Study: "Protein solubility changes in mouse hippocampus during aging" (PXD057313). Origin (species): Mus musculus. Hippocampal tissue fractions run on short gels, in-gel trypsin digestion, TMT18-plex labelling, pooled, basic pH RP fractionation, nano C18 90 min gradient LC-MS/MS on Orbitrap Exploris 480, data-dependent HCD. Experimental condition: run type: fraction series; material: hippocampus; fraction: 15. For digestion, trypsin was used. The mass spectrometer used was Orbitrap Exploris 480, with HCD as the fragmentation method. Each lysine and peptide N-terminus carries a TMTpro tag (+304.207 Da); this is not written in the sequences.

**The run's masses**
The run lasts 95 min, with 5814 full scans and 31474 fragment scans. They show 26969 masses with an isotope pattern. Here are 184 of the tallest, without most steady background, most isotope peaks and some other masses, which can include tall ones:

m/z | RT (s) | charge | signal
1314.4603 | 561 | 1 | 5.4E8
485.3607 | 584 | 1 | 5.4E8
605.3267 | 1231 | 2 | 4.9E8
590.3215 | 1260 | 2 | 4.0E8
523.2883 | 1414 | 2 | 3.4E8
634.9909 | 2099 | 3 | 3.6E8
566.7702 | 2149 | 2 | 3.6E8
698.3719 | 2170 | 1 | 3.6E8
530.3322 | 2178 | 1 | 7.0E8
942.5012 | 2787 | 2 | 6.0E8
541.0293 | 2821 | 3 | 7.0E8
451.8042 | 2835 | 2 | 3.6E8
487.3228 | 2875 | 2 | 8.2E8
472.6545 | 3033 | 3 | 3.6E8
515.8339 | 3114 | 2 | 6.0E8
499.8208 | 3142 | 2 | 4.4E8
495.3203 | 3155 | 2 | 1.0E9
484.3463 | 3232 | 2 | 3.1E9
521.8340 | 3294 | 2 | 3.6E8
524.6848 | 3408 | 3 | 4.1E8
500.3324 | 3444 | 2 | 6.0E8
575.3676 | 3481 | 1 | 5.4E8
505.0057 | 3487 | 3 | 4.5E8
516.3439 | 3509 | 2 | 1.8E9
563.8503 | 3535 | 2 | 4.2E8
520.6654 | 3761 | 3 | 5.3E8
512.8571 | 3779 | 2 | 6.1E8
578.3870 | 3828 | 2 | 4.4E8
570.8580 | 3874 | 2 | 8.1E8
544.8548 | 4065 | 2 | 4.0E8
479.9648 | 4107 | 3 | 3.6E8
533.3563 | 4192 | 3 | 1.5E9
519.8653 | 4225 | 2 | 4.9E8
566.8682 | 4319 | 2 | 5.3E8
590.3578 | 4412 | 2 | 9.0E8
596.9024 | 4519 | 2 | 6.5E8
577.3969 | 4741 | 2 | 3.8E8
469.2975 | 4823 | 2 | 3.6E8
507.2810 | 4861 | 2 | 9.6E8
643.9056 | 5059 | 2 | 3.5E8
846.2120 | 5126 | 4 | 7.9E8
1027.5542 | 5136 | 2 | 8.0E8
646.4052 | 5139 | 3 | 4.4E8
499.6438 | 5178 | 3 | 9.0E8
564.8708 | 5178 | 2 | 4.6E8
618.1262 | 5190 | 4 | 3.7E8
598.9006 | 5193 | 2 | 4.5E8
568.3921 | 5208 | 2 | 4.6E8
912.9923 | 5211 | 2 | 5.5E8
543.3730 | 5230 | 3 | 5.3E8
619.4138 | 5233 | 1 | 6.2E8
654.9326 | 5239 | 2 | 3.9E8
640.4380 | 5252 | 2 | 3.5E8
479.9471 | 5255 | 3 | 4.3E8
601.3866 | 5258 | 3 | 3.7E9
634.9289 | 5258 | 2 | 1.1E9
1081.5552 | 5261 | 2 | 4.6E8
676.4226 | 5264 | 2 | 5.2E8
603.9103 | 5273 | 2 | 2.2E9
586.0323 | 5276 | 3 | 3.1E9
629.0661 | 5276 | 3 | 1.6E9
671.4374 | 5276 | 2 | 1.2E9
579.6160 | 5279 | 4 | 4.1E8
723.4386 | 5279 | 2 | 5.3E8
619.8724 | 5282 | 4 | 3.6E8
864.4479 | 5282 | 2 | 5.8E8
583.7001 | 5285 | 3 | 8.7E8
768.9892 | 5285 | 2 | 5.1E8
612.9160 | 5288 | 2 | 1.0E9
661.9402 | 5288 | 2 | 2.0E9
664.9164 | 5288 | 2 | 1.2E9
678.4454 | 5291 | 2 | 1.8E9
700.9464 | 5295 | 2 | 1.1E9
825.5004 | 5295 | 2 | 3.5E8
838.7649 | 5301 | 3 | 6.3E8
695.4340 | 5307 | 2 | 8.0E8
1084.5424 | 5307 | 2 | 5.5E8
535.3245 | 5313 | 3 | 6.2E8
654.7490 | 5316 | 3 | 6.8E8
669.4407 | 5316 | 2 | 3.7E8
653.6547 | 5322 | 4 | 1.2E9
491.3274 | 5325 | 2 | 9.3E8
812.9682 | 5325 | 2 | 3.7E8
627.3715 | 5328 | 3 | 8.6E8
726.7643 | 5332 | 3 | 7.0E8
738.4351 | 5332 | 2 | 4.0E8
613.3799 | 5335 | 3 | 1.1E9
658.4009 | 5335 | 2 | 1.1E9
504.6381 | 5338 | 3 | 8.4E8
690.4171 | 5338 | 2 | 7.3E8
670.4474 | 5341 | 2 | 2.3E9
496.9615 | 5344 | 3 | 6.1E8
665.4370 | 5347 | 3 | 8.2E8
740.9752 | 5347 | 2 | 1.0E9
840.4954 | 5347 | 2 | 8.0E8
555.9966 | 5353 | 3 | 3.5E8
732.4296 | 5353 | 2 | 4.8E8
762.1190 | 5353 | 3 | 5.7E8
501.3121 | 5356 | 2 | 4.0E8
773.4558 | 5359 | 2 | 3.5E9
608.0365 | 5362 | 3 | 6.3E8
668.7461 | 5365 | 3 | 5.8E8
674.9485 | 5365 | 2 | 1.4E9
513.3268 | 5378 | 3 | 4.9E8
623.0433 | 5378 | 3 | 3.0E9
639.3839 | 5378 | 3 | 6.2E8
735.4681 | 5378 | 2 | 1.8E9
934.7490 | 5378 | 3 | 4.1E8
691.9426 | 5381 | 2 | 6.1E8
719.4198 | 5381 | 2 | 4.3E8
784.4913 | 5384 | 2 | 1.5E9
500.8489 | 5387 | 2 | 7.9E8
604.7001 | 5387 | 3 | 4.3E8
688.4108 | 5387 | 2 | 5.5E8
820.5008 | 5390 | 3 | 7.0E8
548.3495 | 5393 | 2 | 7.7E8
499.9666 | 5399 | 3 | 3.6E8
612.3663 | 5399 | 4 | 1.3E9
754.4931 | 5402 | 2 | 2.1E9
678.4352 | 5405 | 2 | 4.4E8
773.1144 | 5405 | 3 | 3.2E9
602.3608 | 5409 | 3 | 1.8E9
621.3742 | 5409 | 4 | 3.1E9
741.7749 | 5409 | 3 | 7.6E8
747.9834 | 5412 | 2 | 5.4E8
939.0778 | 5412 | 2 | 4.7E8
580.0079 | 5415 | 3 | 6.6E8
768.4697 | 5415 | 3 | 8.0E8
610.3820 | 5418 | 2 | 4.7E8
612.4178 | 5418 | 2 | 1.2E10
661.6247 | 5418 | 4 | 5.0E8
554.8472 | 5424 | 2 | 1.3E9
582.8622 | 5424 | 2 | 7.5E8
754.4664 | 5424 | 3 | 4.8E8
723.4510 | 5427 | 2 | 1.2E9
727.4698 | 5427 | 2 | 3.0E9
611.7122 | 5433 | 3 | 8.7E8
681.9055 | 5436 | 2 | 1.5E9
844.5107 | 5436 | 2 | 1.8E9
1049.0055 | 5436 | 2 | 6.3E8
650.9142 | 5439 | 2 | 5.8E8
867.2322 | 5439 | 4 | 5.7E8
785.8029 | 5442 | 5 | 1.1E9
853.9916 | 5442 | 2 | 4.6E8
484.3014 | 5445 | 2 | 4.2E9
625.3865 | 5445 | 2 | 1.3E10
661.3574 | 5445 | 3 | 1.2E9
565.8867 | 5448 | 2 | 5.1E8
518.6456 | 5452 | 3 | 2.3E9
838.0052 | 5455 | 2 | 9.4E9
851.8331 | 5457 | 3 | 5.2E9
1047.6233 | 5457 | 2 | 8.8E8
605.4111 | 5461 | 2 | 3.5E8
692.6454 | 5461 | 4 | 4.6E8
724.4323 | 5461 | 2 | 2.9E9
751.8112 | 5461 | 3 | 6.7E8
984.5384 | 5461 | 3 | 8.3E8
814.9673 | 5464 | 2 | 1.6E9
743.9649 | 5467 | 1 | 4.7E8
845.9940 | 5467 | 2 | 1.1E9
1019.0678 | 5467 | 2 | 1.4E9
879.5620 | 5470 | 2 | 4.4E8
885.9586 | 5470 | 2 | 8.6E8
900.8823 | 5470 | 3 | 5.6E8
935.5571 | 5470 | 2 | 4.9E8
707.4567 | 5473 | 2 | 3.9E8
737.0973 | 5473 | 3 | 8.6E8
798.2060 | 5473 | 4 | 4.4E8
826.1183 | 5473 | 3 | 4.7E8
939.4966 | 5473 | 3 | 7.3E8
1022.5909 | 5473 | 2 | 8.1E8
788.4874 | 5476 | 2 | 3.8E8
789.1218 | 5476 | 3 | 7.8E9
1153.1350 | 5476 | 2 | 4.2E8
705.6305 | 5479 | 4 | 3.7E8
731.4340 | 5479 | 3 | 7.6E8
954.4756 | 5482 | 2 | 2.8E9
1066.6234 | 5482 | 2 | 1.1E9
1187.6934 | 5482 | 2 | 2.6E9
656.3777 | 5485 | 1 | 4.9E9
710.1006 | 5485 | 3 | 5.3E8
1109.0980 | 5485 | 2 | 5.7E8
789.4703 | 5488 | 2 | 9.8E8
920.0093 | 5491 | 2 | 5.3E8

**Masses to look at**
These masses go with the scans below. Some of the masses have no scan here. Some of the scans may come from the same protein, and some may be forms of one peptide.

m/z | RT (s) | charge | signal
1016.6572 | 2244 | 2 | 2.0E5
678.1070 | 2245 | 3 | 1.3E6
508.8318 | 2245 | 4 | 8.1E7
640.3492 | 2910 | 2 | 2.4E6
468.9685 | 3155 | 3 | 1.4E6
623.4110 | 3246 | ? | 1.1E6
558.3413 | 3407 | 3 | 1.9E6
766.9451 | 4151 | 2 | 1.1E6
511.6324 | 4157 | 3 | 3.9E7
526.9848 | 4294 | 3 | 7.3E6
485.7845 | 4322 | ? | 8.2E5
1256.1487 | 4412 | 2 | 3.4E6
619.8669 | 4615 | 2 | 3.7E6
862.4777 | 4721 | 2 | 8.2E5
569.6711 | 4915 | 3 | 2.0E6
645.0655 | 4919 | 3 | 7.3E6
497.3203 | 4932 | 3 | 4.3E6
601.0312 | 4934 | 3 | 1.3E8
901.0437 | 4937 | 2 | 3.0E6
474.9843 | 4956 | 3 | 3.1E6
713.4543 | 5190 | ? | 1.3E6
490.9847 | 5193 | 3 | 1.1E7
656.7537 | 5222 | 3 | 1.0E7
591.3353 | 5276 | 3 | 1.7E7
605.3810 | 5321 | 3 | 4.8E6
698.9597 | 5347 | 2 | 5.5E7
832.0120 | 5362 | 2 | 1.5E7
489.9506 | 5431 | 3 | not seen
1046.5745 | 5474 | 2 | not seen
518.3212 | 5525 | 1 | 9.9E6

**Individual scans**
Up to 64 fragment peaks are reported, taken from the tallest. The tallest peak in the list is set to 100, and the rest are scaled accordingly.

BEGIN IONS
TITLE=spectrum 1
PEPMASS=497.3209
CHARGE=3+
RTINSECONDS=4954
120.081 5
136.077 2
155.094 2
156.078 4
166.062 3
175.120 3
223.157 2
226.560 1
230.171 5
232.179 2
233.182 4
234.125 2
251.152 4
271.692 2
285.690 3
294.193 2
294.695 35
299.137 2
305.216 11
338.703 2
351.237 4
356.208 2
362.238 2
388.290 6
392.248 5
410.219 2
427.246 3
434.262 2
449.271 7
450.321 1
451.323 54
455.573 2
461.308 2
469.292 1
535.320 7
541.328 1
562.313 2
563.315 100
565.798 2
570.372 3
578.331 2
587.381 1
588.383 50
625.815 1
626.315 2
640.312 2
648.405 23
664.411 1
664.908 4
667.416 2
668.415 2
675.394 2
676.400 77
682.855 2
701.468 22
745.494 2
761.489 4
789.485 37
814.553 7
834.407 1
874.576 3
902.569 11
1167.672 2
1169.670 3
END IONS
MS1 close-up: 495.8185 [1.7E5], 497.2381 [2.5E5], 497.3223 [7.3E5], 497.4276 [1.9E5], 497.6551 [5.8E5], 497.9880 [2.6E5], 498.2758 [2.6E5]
Interpretation: SGNILLHK
Confidence in the match: 0.99
Fragment matches: 563.315 (b3); 676.400 (b4); 451.323 (y1); 588.383 (y2); 789.485 (b5); 294.695 (y2(2+)); 648.405 (a4); 701.468 (y3); 305.216 (tag ion); 902.569 (b6); 449.271 (b2); 535.320 (a3); 814.553 (y4); 392.248 (b1); 761.489 (a5); 351.237 (y3(2+)); 251.152 (int(LH)); 874.576 (a6); 570.372 (y2-H2O); 223.157 (int(LH-CO))

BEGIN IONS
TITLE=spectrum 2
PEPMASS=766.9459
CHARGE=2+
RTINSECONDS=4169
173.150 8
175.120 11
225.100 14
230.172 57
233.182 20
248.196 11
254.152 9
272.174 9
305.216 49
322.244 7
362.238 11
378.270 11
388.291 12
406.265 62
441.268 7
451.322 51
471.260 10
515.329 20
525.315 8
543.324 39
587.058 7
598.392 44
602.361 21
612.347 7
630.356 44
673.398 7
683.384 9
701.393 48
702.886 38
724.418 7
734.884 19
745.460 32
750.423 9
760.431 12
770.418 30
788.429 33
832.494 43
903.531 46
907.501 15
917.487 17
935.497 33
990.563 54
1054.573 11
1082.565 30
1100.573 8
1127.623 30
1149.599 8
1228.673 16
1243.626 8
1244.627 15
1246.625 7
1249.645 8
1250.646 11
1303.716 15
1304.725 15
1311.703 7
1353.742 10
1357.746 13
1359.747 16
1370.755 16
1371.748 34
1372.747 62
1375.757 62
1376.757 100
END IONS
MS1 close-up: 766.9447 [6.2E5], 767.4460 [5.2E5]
Interpretation: THSASFFK
Confidence in the match: 0.99
Fragment matches: 406.265 (b1); 990.563 (y6); 451.322 (y1); 305.216 (tag ion); 701.393 (b4); 903.531 (y5); 598.392 (y2); 630.356 (b3); 832.494 (y4); 543.324 (b2); 788.429 (b5); 935.497 (b6); 745.460 (y3); 770.418 (b5-H2O); 1082.565 (b7); 1127.623 (y7); 602.361 (a3); 515.329 (a2); 917.487 (b6-H2O); 907.501 (a6); 225.100 (int(HS)); 760.431 (a5); 1054.573 (a7); 378.270 (a1); 683.384 (b4-H2O); 525.315 (b2-H2O); 673.398 (a4); 612.347 (b3-H2O)

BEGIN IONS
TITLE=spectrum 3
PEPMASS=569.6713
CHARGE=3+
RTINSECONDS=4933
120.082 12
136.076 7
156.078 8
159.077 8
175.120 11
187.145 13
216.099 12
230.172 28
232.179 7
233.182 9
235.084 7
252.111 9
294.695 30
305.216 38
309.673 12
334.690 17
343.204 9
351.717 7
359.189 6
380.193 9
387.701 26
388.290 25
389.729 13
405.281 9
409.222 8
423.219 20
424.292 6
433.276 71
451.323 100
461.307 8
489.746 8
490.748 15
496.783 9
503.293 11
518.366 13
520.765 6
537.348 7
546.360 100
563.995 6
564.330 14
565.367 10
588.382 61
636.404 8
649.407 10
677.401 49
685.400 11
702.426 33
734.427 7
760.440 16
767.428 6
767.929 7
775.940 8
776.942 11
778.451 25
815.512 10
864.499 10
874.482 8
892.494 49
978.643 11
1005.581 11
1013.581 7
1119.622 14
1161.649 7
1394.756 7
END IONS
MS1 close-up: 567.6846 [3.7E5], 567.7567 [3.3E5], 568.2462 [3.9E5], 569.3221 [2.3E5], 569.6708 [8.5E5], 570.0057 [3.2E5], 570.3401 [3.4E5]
Interpretation: QLMTNLNHK
Confidence in the match: 0.99
Fragment matches: 546.360 (b2); 451.323 (y1); 433.276 (b1); 588.382 (y2); 892.494 (b5); 677.401 (b3); 305.216 (tag ion); 702.426 (y3); 294.695 (y2(2+)); 778.451 (b4); 760.440 (b4-H2O); 1119.622 (b7); 518.366 (a2); 216.099 (int(TN)); 685.400 (y3-NH3); 1005.581 (b6); 649.407 (a3); 864.499 (a5); 815.512 (y4); 405.281 (a1); 252.111 (int(NH)); 343.204 (y3-NH3(2+)); 874.482 (b5-H2O); 351.717 (y3(2+)); 1161.649 (y7); 1013.581 (y6-NH3); 563.995 (prec-NH3(3+))

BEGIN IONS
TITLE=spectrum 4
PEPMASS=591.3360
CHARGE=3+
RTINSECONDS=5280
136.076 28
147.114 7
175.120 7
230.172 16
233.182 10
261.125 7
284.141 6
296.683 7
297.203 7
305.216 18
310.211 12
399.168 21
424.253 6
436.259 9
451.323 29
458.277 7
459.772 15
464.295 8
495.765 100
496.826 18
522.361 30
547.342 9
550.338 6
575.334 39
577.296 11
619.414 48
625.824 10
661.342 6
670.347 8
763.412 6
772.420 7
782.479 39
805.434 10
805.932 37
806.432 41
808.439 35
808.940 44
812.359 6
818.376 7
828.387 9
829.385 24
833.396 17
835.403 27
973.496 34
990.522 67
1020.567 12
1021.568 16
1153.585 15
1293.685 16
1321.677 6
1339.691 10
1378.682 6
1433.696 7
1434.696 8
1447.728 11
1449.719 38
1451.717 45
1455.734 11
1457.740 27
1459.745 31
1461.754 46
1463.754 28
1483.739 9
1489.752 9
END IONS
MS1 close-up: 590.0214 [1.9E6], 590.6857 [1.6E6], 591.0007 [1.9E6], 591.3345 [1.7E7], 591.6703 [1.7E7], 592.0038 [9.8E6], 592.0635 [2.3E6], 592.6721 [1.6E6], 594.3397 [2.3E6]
Interpretation: MRPWDYPAK
Confidence in the match: 0.99
Fragment matches: 495.765 (b5(2+)); 990.522 (b5); 619.414 (y3); 782.479 (y4); 575.334 (b2-NH3); 973.496 (b5-NH3); 522.361 (y2); 451.323 (y1); 136.076 (immonium Y); 399.168 (int(PWD)); 305.216 (tag ion); 1293.685 (a8); 1153.585 (b6); 310.211 (y3(2+)); 577.296 (b6(2+)); 625.824 (b7(2+)); 436.259 (b1); 296.683 (b2(2+)); 1321.677 (b8); 661.342 (b8(2+))

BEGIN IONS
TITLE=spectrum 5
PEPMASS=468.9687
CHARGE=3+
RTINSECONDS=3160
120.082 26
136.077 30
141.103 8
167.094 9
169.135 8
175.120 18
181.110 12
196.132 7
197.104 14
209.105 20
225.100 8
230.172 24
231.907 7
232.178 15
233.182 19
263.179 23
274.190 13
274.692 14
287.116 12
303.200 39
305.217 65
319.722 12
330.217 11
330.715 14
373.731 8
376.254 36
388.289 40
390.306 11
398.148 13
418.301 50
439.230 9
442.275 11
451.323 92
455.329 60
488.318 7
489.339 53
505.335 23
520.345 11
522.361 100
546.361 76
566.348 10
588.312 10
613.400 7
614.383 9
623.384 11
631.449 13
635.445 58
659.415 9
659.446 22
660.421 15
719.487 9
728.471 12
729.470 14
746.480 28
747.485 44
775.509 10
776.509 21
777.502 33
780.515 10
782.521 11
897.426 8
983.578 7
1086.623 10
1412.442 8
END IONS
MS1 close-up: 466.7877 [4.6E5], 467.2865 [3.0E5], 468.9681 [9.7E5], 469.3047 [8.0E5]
Interpretation: ALGISHAK
Confidence in the match: 0.99
Fragment matches: 522.361 (y2); 451.323 (y1); 546.361 (b3); 305.217 (tag ion); 489.339 (b2); 376.254 (b1); 746.480 (b5); 505.335 (y2-NH3); 659.446 (b4); 631.449 (a4); 728.471 (b5-H2O); 330.217 (y3(2+)); 442.275 (b6(2+)); 659.415 (y3); 373.731 (y4(2+))

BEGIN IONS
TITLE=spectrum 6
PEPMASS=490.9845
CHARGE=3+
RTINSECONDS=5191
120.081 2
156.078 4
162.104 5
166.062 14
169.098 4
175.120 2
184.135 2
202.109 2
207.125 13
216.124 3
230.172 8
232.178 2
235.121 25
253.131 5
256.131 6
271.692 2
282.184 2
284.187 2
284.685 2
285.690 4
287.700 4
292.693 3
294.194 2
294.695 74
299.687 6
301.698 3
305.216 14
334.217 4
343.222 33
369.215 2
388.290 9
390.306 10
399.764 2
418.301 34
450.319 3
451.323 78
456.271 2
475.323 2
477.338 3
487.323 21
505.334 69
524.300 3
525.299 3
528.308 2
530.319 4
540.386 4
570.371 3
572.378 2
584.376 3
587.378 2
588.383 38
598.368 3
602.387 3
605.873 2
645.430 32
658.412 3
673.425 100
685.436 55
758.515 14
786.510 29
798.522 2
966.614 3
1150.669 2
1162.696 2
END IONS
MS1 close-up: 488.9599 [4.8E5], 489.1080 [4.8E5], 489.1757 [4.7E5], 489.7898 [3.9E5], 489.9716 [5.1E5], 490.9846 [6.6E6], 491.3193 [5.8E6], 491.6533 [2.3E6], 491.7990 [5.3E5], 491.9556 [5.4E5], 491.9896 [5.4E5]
Interpretation: LSPALPHK
Confidence in the match: 0.99
Fragment matches: 673.425 (b4); 451.323 (y1); 294.695 (y2(2+)); 505.334 (b2); 685.436 (y3); 588.383 (y2); 418.301 (b1); 343.222 (y3(2+)); 645.430 (a4); 786.510 (b5); 235.121 (int(PH)); 487.323 (b2-H2O); 305.216 (tag ion); 758.515 (a5); 207.125 (int(PH-CO)); 390.306 (a1); 256.131 (int(SPA)); 169.098 (int(PA)); 477.338 (a2); 570.371 (y2-H2O); 602.387 (b3); 584.376 (b3-H2O); 966.614 (y6); 399.764 (y4(2+)); 369.215 (int(SPAL)); 282.184 (int(PAL)); 798.522 (y4)

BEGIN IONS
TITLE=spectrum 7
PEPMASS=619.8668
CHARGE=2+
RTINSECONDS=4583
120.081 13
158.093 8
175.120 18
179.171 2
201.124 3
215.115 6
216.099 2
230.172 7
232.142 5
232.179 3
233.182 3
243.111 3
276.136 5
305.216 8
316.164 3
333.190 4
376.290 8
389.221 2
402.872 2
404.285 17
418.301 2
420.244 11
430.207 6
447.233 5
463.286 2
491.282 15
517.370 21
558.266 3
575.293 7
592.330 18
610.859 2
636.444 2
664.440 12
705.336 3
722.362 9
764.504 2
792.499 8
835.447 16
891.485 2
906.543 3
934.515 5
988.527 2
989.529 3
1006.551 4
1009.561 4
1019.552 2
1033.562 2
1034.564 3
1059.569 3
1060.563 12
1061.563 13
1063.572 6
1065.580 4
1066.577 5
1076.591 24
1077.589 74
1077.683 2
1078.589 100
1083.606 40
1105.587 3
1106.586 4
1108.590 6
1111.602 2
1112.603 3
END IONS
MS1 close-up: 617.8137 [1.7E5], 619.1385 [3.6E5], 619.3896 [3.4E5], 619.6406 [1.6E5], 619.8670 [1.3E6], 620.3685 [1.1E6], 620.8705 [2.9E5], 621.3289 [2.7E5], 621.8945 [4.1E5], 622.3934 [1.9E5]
Interpretation: VLFQNTGR
Confidence in the match: 0.99
Fragment matches: 517.370 (b2); 175.120 (y1); 404.285 (b1); 835.447 (y7); 120.081 (immonium F); 664.440 (b3); 722.362 (y6); 158.093 (y1-NH3); 792.499 (b4); 305.216 (tag ion); 376.290 (a1); 575.293 (y5); 430.207 (y4-NH3); 215.115 (y2-NH3); 447.233 (y4); 232.142 (y2); 333.190 (y3); 558.266 (y5-NH3); 906.543 (b5); 316.164 (y3-NH3); 705.336 (y6-NH3); 764.504 (a4); 610.859 (prec-H2O(2+)); 636.444 (a3); 389.221 (int(LFQ))

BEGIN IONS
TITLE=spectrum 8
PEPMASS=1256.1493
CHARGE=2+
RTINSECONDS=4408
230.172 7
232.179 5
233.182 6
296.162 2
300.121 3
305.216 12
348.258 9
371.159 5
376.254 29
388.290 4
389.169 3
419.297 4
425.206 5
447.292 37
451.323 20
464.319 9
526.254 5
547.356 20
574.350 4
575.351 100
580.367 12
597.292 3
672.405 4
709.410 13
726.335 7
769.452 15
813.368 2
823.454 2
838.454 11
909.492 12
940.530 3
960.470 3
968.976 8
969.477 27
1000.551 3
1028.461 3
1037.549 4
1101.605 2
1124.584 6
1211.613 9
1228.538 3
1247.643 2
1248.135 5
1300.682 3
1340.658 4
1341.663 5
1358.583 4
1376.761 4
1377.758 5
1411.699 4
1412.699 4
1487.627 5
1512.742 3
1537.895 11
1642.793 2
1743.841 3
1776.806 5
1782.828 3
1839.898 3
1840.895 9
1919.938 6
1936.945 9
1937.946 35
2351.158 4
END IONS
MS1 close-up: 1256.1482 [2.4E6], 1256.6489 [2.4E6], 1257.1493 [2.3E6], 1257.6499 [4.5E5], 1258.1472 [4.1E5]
Interpretation: AAQPPTETAESSQAEEEK
Confidence in the match: 0.99
Fragment matches: 575.351 (b3); 447.292 (b2); 376.254 (b1); 547.356 (a3); 451.323 (y1); 769.452 (b5); 709.410 (y3); 580.367 (y2); 305.216 (tag ion); 909.492 (y5); 838.454 (y4); 348.258 (a1); 1936.945 (y15); 1211.613 (y8); 968.976 (y15(2+)); 1124.584 (y7); 1248.135 (prec-NH3(2+) isotope); 425.206 (int(PPTE)); 526.254 (int(PPTET)); 1341.663 (y9 isotope); 1412.699 (y10 isotope); 1037.549 (y6); 1340.658 (y9); 1411.699 (y10); 419.297 (a2); 672.405 (b4); 1512.742 (y11); 960.470 (y15-NH3(2+)); 389.169 (int(TAES)); 597.292 (int(PPTETA)); 1839.898 (y14); 1300.682 (b10); 296.162 (int(PPT)); 1247.643 (prec-NH3(2+))

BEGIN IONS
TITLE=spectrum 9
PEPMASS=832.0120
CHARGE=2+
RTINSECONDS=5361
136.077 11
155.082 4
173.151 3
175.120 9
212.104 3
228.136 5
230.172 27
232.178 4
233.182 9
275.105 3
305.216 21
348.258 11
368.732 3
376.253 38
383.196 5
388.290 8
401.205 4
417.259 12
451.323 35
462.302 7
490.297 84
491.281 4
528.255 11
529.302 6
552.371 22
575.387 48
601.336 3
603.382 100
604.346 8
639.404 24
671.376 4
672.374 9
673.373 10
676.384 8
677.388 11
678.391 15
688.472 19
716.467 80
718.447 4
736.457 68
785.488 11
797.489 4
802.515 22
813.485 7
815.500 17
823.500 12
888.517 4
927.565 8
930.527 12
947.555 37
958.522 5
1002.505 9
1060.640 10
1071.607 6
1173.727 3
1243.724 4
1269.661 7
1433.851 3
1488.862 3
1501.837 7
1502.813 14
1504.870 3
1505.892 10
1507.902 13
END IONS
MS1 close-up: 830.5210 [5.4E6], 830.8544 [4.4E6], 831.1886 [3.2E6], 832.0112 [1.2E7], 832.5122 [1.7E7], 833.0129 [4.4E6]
Interpretation: ANLLNPPSTK
Confidence in the match: 0.99
Fragment matches: 603.382 (b3); 490.297 (b2); 716.467 (b4); 736.457 (y4); 575.387 (a3); 376.253 (b1); 947.555 (y6); 451.323 (y1); 639.404 (y3); 552.371 (y2); 305.216 (tag ion); 688.472 (a4); 815.500 (y5-H2O); 823.500 (prec-NH3(2+)); 930.527 (y6-NH3); 417.259 (y5(2+)); 348.258 (a1); 1060.640 (y7); 927.565 (b6); 462.302 (a2); 813.485 (b5-NH3); 228.136 (int(NL)); 383.196 (int(PPST)); 718.447 (y4-H2O); 1173.727 (y8); 212.104 (int(NP))

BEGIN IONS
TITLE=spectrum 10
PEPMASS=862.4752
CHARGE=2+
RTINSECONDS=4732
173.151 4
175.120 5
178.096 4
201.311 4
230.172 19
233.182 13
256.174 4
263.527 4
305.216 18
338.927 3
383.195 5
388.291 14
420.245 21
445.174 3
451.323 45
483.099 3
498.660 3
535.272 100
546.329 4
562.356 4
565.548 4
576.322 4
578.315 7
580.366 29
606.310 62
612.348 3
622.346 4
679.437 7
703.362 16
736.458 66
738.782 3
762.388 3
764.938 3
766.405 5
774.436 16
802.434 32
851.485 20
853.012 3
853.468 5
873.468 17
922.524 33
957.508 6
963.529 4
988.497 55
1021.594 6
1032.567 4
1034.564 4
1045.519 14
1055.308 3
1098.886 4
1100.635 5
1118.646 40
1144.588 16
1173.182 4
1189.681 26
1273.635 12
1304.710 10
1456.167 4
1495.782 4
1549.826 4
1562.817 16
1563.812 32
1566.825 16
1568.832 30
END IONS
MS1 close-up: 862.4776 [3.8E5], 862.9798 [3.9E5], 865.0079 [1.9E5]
Interpretation: DDAPVADGVEK
Confidence in the match: 0.99
Fragment matches: 535.272 (b2); 736.458 (y4); 606.310 (b3); 988.497 (b7); 451.323 (y1); 1118.646 (y8); 922.524 (y6); 802.434 (b5); 580.366 (y2); 1189.681 (y9); 420.245 (b1); 851.485 (y5); 305.216 (tag ion); 873.468 (b6); 1144.588 (b9); 774.436 (a5); 703.362 (b4); 1045.519 (b8); 1273.635 (b10); 1304.710 (y10); 578.315 (a3); 679.437 (y3); 1021.594 (y7); 383.195 (int(DAPV)); 853.468 (prec-H2O(2+)); 1100.635 (y8-H2O); 562.356 (y2-H2O)

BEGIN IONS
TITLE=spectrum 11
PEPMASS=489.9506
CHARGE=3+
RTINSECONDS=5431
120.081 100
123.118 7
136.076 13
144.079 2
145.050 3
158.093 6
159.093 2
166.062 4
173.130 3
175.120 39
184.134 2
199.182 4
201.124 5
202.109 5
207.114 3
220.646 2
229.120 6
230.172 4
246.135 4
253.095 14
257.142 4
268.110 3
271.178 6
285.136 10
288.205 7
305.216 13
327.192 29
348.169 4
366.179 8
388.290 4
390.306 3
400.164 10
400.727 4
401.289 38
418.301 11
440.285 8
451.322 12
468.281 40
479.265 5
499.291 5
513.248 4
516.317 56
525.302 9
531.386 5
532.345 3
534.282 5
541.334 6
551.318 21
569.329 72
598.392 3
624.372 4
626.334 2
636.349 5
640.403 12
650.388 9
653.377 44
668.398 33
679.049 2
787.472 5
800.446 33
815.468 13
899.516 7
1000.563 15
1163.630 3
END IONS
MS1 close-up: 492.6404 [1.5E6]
Interpretation: YTVFHDLIR
Confidence in the match: 0.99
Fragment matches: 120.081 (immonium F); 569.329 (b2); 516.317 (y4); 653.377 (y5); 468.281 (b1); 175.120 (y1); 401.289 (y3); 668.398 (b3); 800.446 (y6); 327.192 (y5(2+)); 551.318 (b2-H2O); 1000.563 (y8); 253.095 (int(HD)); 136.076 (immonium Y); 815.468 (b4); 305.216 (tag ion); 640.403 (a3); 285.136 (int(FH)); 400.164 (int(FHD)); 650.388 (b3-H2O); 440.285 (a1); 366.179 (int(HDL)); 899.516 (y7); 288.205 (y2); 271.178 (y2-NH3); 541.334 (a2); 158.093 (y1-NH3); 229.120 (int(DL)); 636.349 (y5-NH3); 534.282 (b6(2+)); 787.472 (a4); 479.265 (int(HDLI)); 201.124 (int(TV)); 499.291 (y4-NH3); 257.142 (int(FH-CO)); 400.727 (y6(2+)); 513.248 (int(FHDL)); 173.130 (int(TV-CO))

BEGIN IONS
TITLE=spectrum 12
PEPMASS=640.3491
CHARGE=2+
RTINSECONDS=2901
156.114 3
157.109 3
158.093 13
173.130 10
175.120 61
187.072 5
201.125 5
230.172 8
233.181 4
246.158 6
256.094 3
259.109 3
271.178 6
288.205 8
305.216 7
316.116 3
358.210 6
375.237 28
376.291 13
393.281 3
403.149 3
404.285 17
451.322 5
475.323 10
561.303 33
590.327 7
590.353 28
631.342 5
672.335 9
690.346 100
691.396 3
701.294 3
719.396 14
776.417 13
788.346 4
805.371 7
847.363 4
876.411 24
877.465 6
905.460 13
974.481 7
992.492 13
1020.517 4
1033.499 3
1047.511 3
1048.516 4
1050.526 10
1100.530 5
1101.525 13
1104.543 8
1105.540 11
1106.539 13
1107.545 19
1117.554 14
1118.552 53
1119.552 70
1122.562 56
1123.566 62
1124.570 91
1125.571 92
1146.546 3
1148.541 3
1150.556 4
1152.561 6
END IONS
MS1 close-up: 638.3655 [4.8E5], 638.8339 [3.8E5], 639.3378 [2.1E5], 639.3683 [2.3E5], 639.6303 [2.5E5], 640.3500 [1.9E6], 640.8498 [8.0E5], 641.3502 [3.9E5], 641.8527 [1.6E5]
Interpretation: VADEGESLR
Confidence in the match: 0.99
Fragment matches: 690.346 (y6); 175.120 (y1); 561.303 (y5); 375.237 (y3); 590.353 (b3); 876.411 (y8); 404.285 (b1); 719.396 (b4); 158.093 (y1-NH3); 776.417 (b5); 905.460 (b6); 376.291 (a1); 992.492 (b7); 475.323 (b2); 173.130 (int(SL-CO)); 672.335 (y6-H2O); 288.205 (y2); 805.371 (y7); 974.481 (b7-H2O); 305.216 (tag ion); 877.465 (a6); 271.178 (y2-NH3); 358.210 (y3-NH3); 187.072 (int(AD)); 201.125 (int(SL)); 631.342 (prec-H2O(2+)); 788.346 (y7-NH3); 157.109 (y1-H2O); 316.116 (int(ADE)); 403.149 (int(EGES)); 691.396 (a4)

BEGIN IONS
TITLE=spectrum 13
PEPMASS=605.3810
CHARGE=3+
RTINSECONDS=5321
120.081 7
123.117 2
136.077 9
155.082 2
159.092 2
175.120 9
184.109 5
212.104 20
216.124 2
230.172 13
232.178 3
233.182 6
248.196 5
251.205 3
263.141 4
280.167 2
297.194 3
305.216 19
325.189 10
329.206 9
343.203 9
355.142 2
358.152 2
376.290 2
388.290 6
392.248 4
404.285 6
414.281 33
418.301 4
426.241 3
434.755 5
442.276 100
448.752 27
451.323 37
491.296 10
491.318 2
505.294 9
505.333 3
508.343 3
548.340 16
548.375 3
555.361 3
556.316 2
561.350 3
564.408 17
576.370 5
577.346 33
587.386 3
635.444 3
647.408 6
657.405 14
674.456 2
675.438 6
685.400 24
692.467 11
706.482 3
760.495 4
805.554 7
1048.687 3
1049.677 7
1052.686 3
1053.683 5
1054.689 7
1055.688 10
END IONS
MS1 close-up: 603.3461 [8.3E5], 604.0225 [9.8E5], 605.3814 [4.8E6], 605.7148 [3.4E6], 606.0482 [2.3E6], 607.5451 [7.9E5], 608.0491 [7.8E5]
Interpretation: VSGHPNIIQLK
Confidence in the match: 0.99
Fragment matches: 451.323 (y1); 448.752 (b6(2+)); 685.400 (b4); 305.216 (tag ion); 564.408 (y2); 548.340 (b3); 657.405 (a4); 692.467 (y3); 325.189 (int(PNI)); 505.294 (b7(2+)); 343.203 (b4(2+)); 805.554 (y4); 675.438 (y3-NH3); 404.285 (b1); 376.290 (a1); 491.318 (b2); 674.456 (y3-H2O)

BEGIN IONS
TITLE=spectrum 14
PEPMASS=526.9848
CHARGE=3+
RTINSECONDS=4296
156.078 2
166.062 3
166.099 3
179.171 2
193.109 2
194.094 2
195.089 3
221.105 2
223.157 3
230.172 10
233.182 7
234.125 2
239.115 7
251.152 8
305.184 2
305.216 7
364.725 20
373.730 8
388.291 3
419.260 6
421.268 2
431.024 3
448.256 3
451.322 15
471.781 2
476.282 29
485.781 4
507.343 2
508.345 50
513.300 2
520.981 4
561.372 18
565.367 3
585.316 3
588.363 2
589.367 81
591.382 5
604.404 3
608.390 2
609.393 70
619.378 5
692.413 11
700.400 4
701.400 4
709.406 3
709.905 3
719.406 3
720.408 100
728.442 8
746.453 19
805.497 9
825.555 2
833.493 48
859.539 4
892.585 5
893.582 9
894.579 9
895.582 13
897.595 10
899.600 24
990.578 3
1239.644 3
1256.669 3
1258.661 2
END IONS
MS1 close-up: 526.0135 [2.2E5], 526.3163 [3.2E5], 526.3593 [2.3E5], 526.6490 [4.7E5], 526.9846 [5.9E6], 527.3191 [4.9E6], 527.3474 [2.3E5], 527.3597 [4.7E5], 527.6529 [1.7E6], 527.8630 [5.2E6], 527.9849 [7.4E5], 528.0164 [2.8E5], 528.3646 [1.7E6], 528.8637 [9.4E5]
Interpretation: NGLMLHTGK
Confidence in the match: 0.99
Fragment matches: 720.408 (b4); 589.367 (b3); 609.393 (y3); 508.345 (y2); 833.493 (b5); 476.282 (b2); 364.725 (y4-H2O(2+)); 746.453 (y4); 561.372 (a3); 451.322 (y1); 692.413 (a4); 805.497 (a5); 251.152 (int(LH)); 373.730 (y4(2+)); 728.442 (y4-H2O); 305.216 (tag ion); 239.115 (int(HT)); 419.260 (b1); 591.382 (y3-H2O); 485.781 (b6(2+)); 859.539 (y5); 520.981 (prec-H2O(3+)); 223.157 (int(LH-CO)); 990.578 (y6); 421.268 (y5-H2O(2+)); 221.105 (int(HT-H2O))

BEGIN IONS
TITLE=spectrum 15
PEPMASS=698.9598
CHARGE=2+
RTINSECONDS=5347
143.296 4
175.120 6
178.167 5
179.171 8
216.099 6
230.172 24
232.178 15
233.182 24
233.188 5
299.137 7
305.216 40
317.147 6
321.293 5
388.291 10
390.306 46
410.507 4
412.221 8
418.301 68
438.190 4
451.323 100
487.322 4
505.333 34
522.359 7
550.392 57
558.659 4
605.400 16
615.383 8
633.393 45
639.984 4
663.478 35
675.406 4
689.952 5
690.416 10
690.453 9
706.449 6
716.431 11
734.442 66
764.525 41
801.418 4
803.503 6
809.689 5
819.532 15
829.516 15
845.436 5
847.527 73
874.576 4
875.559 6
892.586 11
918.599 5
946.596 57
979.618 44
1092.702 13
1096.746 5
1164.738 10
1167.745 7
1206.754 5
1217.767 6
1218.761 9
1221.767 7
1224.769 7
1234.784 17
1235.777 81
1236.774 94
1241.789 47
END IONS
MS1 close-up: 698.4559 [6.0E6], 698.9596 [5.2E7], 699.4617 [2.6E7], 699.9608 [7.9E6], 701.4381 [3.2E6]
Interpretation: LSQTLVK
Confidence in the match: 0.99
Fragment matches: 451.323 (y1); 847.527 (b5); 418.301 (b1); 734.442 (b4); 550.392 (y2); 946.596 (b6); 390.306 (a1); 633.393 (b3); 979.618 (y6); 764.525 (y4); 305.216 (tag ion); 663.478 (y3); 505.333 (b2); 605.400 (a3); 819.532 (a5); 829.516 (b5-H2O); 892.586 (y5); 716.431 (b4-H2O); 690.453 (prec-NH3(2+)); 615.383 (b3-H2O); 299.137 (int(SQT-H2O)); 706.449 (a4); 317.147 (int(SQT)); 875.559 (y5-NH3); 216.099 (int(SQ)); 689.952 (prec-H2O(2+)); 918.599 (a6); 874.576 (y5-H2O); 487.322 (b2-H2O)

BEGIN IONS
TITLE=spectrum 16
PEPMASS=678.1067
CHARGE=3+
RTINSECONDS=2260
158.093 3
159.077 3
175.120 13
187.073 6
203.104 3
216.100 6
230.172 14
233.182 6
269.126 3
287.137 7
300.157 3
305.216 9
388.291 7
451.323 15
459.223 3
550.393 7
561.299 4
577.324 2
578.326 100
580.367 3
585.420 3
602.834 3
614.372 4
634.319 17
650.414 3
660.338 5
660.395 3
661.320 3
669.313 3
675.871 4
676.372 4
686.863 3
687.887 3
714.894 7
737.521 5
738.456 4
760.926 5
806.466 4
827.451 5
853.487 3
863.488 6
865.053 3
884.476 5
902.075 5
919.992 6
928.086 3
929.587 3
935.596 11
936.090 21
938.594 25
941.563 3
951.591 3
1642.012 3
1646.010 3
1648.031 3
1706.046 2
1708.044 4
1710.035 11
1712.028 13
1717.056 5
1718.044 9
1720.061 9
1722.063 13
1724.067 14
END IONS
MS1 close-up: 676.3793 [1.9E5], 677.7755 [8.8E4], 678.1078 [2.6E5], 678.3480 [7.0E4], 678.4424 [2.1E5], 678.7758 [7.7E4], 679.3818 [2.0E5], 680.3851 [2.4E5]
Interpretation: KKGPEEK
Confidence in the match: 0.90
Fragment matches: 451.323 (y1); 305.216 (tag ion); 863.488 (y5); 737.521 (b1); 806.466 (y4); 580.367 (y2); 585.420 (b2(2+))

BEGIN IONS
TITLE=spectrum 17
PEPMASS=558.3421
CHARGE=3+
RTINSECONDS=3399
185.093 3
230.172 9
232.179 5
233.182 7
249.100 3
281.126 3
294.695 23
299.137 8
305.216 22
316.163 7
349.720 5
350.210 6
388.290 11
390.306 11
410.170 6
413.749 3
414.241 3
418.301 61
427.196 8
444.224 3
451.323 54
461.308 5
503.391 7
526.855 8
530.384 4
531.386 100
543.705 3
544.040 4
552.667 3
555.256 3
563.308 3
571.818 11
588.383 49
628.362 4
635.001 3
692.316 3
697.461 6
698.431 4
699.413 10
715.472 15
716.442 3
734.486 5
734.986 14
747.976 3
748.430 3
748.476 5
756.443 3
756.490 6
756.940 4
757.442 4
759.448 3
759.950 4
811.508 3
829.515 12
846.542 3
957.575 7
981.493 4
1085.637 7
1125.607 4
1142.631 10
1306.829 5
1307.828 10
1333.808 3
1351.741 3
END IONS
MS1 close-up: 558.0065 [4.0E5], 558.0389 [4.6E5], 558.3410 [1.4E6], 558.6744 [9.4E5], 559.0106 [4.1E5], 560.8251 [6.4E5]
Interpretation: LLPSNQQHK
Confidence in the match: 0.99
Fragment matches: 531.386 (b2); 418.301 (b1); 451.323 (y1); 588.383 (y2); 294.695 (y2(2+)); 305.216 (tag ion); 715.472 (b4); 829.515 (b5); 571.818 (y7(2+)); 390.306 (a1); 1142.631 (y7); 699.413 (y3-NH3); 427.196 (int(PSNQ)); 299.137 (int(PSN)); 957.575 (b6); 503.391 (a2); 1085.637 (b7); 697.461 (b4-H2O); 350.210 (y3-NH3(2+)); 698.431 (y3-H2O); 628.362 (y8(2+)); 1125.607 (y7-NH3); 414.241 (y4-NH3(2+)); 555.256 (int(PSNQQ)); 281.126 (int(PSN-H2O)); 716.442 (y3); 811.508 (b5-H2O); 563.308 (y7-NH3(2+)); 692.316 (int(PSNQQH)); 552.667 (prec-NH3(3+)); 185.093 (int(PS))

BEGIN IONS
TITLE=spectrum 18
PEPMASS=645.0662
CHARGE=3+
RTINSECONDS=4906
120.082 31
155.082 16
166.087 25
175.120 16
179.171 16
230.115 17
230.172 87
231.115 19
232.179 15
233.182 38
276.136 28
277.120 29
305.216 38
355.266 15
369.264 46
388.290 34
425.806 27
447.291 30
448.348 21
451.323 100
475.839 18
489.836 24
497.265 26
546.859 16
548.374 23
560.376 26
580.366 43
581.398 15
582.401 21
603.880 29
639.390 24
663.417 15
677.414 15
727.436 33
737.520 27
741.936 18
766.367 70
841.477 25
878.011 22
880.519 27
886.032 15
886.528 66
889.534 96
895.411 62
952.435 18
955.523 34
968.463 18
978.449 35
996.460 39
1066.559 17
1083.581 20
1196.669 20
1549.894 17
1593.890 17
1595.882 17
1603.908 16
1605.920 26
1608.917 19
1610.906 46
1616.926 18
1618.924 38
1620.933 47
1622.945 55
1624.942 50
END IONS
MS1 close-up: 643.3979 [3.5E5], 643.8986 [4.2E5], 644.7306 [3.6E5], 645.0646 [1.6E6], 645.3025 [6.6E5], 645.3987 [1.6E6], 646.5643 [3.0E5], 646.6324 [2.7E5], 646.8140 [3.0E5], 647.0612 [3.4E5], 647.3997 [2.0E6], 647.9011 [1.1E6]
Interpretation: KIQNNFEK
Confidence in the match: 0.99
Fragment matches: 451.323 (y1); 369.264 (b1(2+)); 580.366 (y2); 305.216 (tag ion); 955.523 (y5); 727.436 (y3); 120.082 (immonium F); 603.880 (b5(2+)); 425.806 (b2(2+)); 737.520 (b1); 841.477 (y4); 489.836 (b3(2+)); 639.390 (prec-NH3(3+)); 1196.669 (y7); 1083.581 (y6); 741.936 (b7(2+)); 1066.559 (y6-NH3); 546.859 (b4(2+)); 677.414 (b6(2+))

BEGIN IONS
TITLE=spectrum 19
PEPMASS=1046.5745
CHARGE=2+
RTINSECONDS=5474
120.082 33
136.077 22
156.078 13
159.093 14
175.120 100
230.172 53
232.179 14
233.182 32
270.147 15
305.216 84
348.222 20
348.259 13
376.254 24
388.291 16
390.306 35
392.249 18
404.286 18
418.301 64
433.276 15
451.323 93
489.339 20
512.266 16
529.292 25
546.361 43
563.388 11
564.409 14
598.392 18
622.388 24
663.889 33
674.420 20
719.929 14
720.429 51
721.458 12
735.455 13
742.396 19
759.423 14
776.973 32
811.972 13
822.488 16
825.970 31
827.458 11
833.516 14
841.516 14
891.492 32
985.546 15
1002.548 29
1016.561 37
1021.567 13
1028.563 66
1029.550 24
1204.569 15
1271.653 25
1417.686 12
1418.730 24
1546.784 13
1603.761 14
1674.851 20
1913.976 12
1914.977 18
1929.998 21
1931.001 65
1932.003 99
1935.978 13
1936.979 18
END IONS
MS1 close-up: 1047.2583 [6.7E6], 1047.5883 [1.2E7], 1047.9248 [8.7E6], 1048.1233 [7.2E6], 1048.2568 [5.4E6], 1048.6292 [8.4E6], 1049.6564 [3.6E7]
Interpretation: LQQFGGASTAGGALPWAR
Confidence in the match: 0.90
Fragment matches: 175.120 (y1); 305.216 (tag ion); 418.301 (b1); 546.361 (b2); 390.306 (a1); 120.082 (immonium F); 529.292 (y4); 1271.653 (y14); 1418.730 (y15); 1674.851 (y17); 674.420 (b3); 512.266 (y4-NH3); 159.093 (immonium W); 1546.784 (y16); 827.458 (y8)

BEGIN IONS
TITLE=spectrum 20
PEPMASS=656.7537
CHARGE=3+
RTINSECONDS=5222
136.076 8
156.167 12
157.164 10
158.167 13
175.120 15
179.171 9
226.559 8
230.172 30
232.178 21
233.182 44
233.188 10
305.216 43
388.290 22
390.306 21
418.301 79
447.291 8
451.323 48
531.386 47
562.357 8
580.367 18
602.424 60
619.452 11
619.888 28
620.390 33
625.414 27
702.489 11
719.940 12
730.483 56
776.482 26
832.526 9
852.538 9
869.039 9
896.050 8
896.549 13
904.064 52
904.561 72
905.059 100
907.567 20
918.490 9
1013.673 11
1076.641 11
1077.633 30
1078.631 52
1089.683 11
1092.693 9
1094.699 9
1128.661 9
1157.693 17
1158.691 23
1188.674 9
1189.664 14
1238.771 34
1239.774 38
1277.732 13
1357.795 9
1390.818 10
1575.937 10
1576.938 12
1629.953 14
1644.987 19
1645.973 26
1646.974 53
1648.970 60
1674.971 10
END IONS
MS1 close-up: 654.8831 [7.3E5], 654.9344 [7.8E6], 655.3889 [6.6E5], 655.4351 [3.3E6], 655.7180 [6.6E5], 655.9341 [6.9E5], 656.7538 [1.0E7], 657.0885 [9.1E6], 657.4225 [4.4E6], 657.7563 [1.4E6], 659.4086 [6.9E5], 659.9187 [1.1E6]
Interpretation: LLAQPEKEK
Confidence in the match: 0.99
Fragment matches: 418.301 (b1); 602.424 (b3); 730.483 (b4); 451.323 (y1); 531.386 (b2); 305.216 (tag ion); 1239.774 (y5 isotope); 1238.771 (y5); 620.390 (y5(2+) isotope); 619.888 (y5(2+)); 390.306 (a1); 580.367 (y2); 702.489 (a4); 562.357 (y2-H2O)

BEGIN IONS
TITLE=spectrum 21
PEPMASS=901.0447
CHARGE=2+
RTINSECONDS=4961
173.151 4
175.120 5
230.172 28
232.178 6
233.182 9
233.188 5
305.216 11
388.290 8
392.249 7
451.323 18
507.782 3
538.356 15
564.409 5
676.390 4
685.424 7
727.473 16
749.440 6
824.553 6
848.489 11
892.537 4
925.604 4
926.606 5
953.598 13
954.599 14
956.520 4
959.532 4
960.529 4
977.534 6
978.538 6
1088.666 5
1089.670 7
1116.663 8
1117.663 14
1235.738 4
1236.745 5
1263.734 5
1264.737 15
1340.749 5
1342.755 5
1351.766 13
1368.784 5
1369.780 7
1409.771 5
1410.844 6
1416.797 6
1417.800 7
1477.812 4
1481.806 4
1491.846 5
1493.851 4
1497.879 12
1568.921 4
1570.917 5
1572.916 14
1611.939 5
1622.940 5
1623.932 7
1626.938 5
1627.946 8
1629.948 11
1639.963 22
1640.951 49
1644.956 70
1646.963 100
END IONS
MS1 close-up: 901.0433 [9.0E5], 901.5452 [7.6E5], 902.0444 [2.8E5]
Interpretation: SKEYFSK
Confidence in the match: 0.99
Fragment matches: 451.323 (y1); 538.356 (y2); 954.599 (b3 isotope); 953.598 (b3); 848.489 (y4); 305.216 (tag ion); 1116.663 (b4); 392.249 (b1); 685.424 (y3); 978.538 (y5 isotope); 977.534 (y5); 824.553 (b2); 1088.666 (a4); 926.606 (a3 isotope); 1236.745 (a5 isotope); 1263.734 (b5); 925.604 (a3); 1235.738 (a5); 892.537 (prec-NH3(2+))

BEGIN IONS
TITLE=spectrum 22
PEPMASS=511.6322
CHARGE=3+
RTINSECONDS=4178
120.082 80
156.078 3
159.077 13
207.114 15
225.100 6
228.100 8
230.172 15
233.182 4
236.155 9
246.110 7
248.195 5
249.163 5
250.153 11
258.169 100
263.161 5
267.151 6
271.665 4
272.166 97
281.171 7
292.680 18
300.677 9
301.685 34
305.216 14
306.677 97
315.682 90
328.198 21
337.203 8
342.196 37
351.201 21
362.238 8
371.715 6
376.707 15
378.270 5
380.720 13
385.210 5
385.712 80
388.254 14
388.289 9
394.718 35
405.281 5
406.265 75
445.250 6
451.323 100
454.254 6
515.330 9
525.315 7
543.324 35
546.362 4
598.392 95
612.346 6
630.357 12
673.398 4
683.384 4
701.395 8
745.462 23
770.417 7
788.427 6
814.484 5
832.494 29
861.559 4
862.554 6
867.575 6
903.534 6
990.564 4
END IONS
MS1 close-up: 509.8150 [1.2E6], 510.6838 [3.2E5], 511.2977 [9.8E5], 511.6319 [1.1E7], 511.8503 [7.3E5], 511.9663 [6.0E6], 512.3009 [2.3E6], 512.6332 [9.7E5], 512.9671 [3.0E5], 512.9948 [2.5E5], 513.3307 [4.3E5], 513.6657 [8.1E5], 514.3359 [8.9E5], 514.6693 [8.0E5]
Same neutral mass as scan 2, in a different charge state and at about the same time. Shared peaks include that scan's b4, b5, y1, y2, y3, y4, y5 and y6.
Interpretation: THSASFFK
Confidence in the match: 0.99
Fragment matches: 451.323 (y1); 272.166 (b2(2+)); 306.677 (b3-H2O(2+)); 598.392 (y2); 315.682 (b3(2+)); 385.712 (b5-H2O(2+)); 120.082 (immonium F); 406.265 (b1); 342.196 (b4-H2O(2+)); 394.718 (b5(2+)); 543.324 (b2); 832.494 (y4); 745.462 (y3); 351.201 (b4(2+)); 305.216 (tag ion); 159.077 (int(SA)); 630.357 (b3); 515.330 (a2); 228.100 (int(SAS-H2O)); 701.395 (b4); 246.110 (int(SAS)); 525.315 (b2-H2O); 770.417 (b5-H2O); 788.427 (b5); 225.100 (int(HS)); 612.346 (b3-H2O); 903.534 (y5); 263.161 (b2-H2O(2+)); 814.484 (y4-H2O); 378.270 (a1); 673.398 (a4); 683.384 (b4-H2O); 990.564 (y6)

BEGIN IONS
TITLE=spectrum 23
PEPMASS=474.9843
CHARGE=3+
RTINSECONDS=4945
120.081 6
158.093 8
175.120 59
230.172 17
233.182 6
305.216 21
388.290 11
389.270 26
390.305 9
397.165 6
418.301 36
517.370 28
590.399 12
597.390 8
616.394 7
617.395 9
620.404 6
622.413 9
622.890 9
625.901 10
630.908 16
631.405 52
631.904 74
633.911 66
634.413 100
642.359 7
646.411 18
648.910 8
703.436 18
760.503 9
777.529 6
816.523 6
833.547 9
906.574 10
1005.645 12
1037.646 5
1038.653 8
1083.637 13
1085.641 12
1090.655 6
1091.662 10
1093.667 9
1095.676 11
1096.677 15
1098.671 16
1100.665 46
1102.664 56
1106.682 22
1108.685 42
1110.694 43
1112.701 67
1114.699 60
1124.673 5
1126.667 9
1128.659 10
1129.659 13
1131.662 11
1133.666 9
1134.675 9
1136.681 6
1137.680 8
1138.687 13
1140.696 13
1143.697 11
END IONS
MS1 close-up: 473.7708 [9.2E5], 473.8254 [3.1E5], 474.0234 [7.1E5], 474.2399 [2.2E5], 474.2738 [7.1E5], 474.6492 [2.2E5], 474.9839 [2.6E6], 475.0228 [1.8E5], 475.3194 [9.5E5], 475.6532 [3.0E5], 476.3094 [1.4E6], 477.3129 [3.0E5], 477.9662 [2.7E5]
Interpretation: LVEGLKR
Confidence in the match: 0.85
Not ruled out: IVEGLKR - 0.15
The sequence fits with Ile and with Leu.
Fragment matches for the leading candidate: 175.120 (y1); 418.301 (b1); 517.370 (b2); 389.270 (y4(2+)); 305.216 (tag ion); 646.411 (b3); 703.436 (b4); 590.399 (y2-NH3); 1005.645 (y6); 906.574 (y5); 760.503 (y4-NH3); 390.305 (a1); 158.093 (y1-NH3); 816.523 (b5); 777.529 (y4)

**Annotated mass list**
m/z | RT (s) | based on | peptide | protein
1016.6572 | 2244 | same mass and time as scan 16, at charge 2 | KKGPEEK | Psip1
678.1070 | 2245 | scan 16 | KKGPEEK | Psip1
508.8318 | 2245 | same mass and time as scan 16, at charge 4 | KKGPEEK | Psip1
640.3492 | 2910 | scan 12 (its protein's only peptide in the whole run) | VADEGESLR | Eif4g3 (rests on one peptide)
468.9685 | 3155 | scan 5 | ALGISHAK | Dhx30
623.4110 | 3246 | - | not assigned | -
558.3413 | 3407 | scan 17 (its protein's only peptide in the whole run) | LLPSNQQHK | Smchd1 (rests on one peptide)
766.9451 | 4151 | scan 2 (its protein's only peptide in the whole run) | THSASFFK | Ddt (rests on one peptide)
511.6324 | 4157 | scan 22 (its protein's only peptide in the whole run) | THSASFFK | Ddt (rests on one peptide)
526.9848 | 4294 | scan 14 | NGLMLHTGK | Nrxn2 (or a close relative)
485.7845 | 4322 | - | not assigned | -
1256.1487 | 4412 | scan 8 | AAQPPTETAESSQAEEEK | Gap43
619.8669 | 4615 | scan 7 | VLFQNTGR | Cep170b
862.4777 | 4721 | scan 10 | DDAPVADGVEK | Gap43
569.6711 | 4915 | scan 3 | QLMTNLNHK | Rilpl1
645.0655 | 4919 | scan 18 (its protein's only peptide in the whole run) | KIQNNFEK | Agl (rests on one peptide)
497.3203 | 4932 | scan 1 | SGNILLHK | Dhx30
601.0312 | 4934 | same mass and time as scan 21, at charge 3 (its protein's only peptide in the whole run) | SKEYFSK | Prdx2 (or a close relative) (rests on one peptide)
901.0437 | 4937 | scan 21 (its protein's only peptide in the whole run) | SKEYFSK | Prdx2 (or a close relative) (rests on one peptide)
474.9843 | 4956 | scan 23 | LVEGLKR | Eef2 (or a close relative)
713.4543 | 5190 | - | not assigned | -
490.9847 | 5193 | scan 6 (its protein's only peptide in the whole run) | LSPALPHK | Arhgef26 (rests on one peptide)
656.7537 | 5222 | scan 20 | LLAQPEKEK | Abtb3
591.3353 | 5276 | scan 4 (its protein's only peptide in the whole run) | MRPWDYPAK | Mrps34 (rests on one peptide)
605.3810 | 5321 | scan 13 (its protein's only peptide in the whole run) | VSGHPNIIQLK | Phkg1 (rests on one peptide)
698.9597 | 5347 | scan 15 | LSQTLVK | Cep170b
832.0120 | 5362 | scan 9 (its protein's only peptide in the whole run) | ANLLNPPSTK | Vac14 (rests on one peptide)
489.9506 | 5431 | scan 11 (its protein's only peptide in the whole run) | YTVFHDLIR | Gak (rests on one peptide)
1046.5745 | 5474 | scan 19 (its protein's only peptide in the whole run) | LQQFGGASTAGGALPWAR | Shank1 (rests on one peptide)
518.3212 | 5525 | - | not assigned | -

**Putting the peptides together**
- Scans 1 and 5: 2 peptides of ATP-dependent RNA helicase DHX30 (Dhx30, Q99PU8). These scans cover residues 87-94 and 1075-1082 of its 1217 residues.
- Scans 7 and 15: 2 peptides of Centrosomal protein of 170 kDa protein B (Cep170b, Q80U49). These scans cover residues 1314-1320 and 1445-1452 of its 1574 residues.
- Scans 8 and 10: 2 peptides of Neuromodulin (Gap43, P06837). These scans cover residues 70-80 and 182-199 of its 227 residues.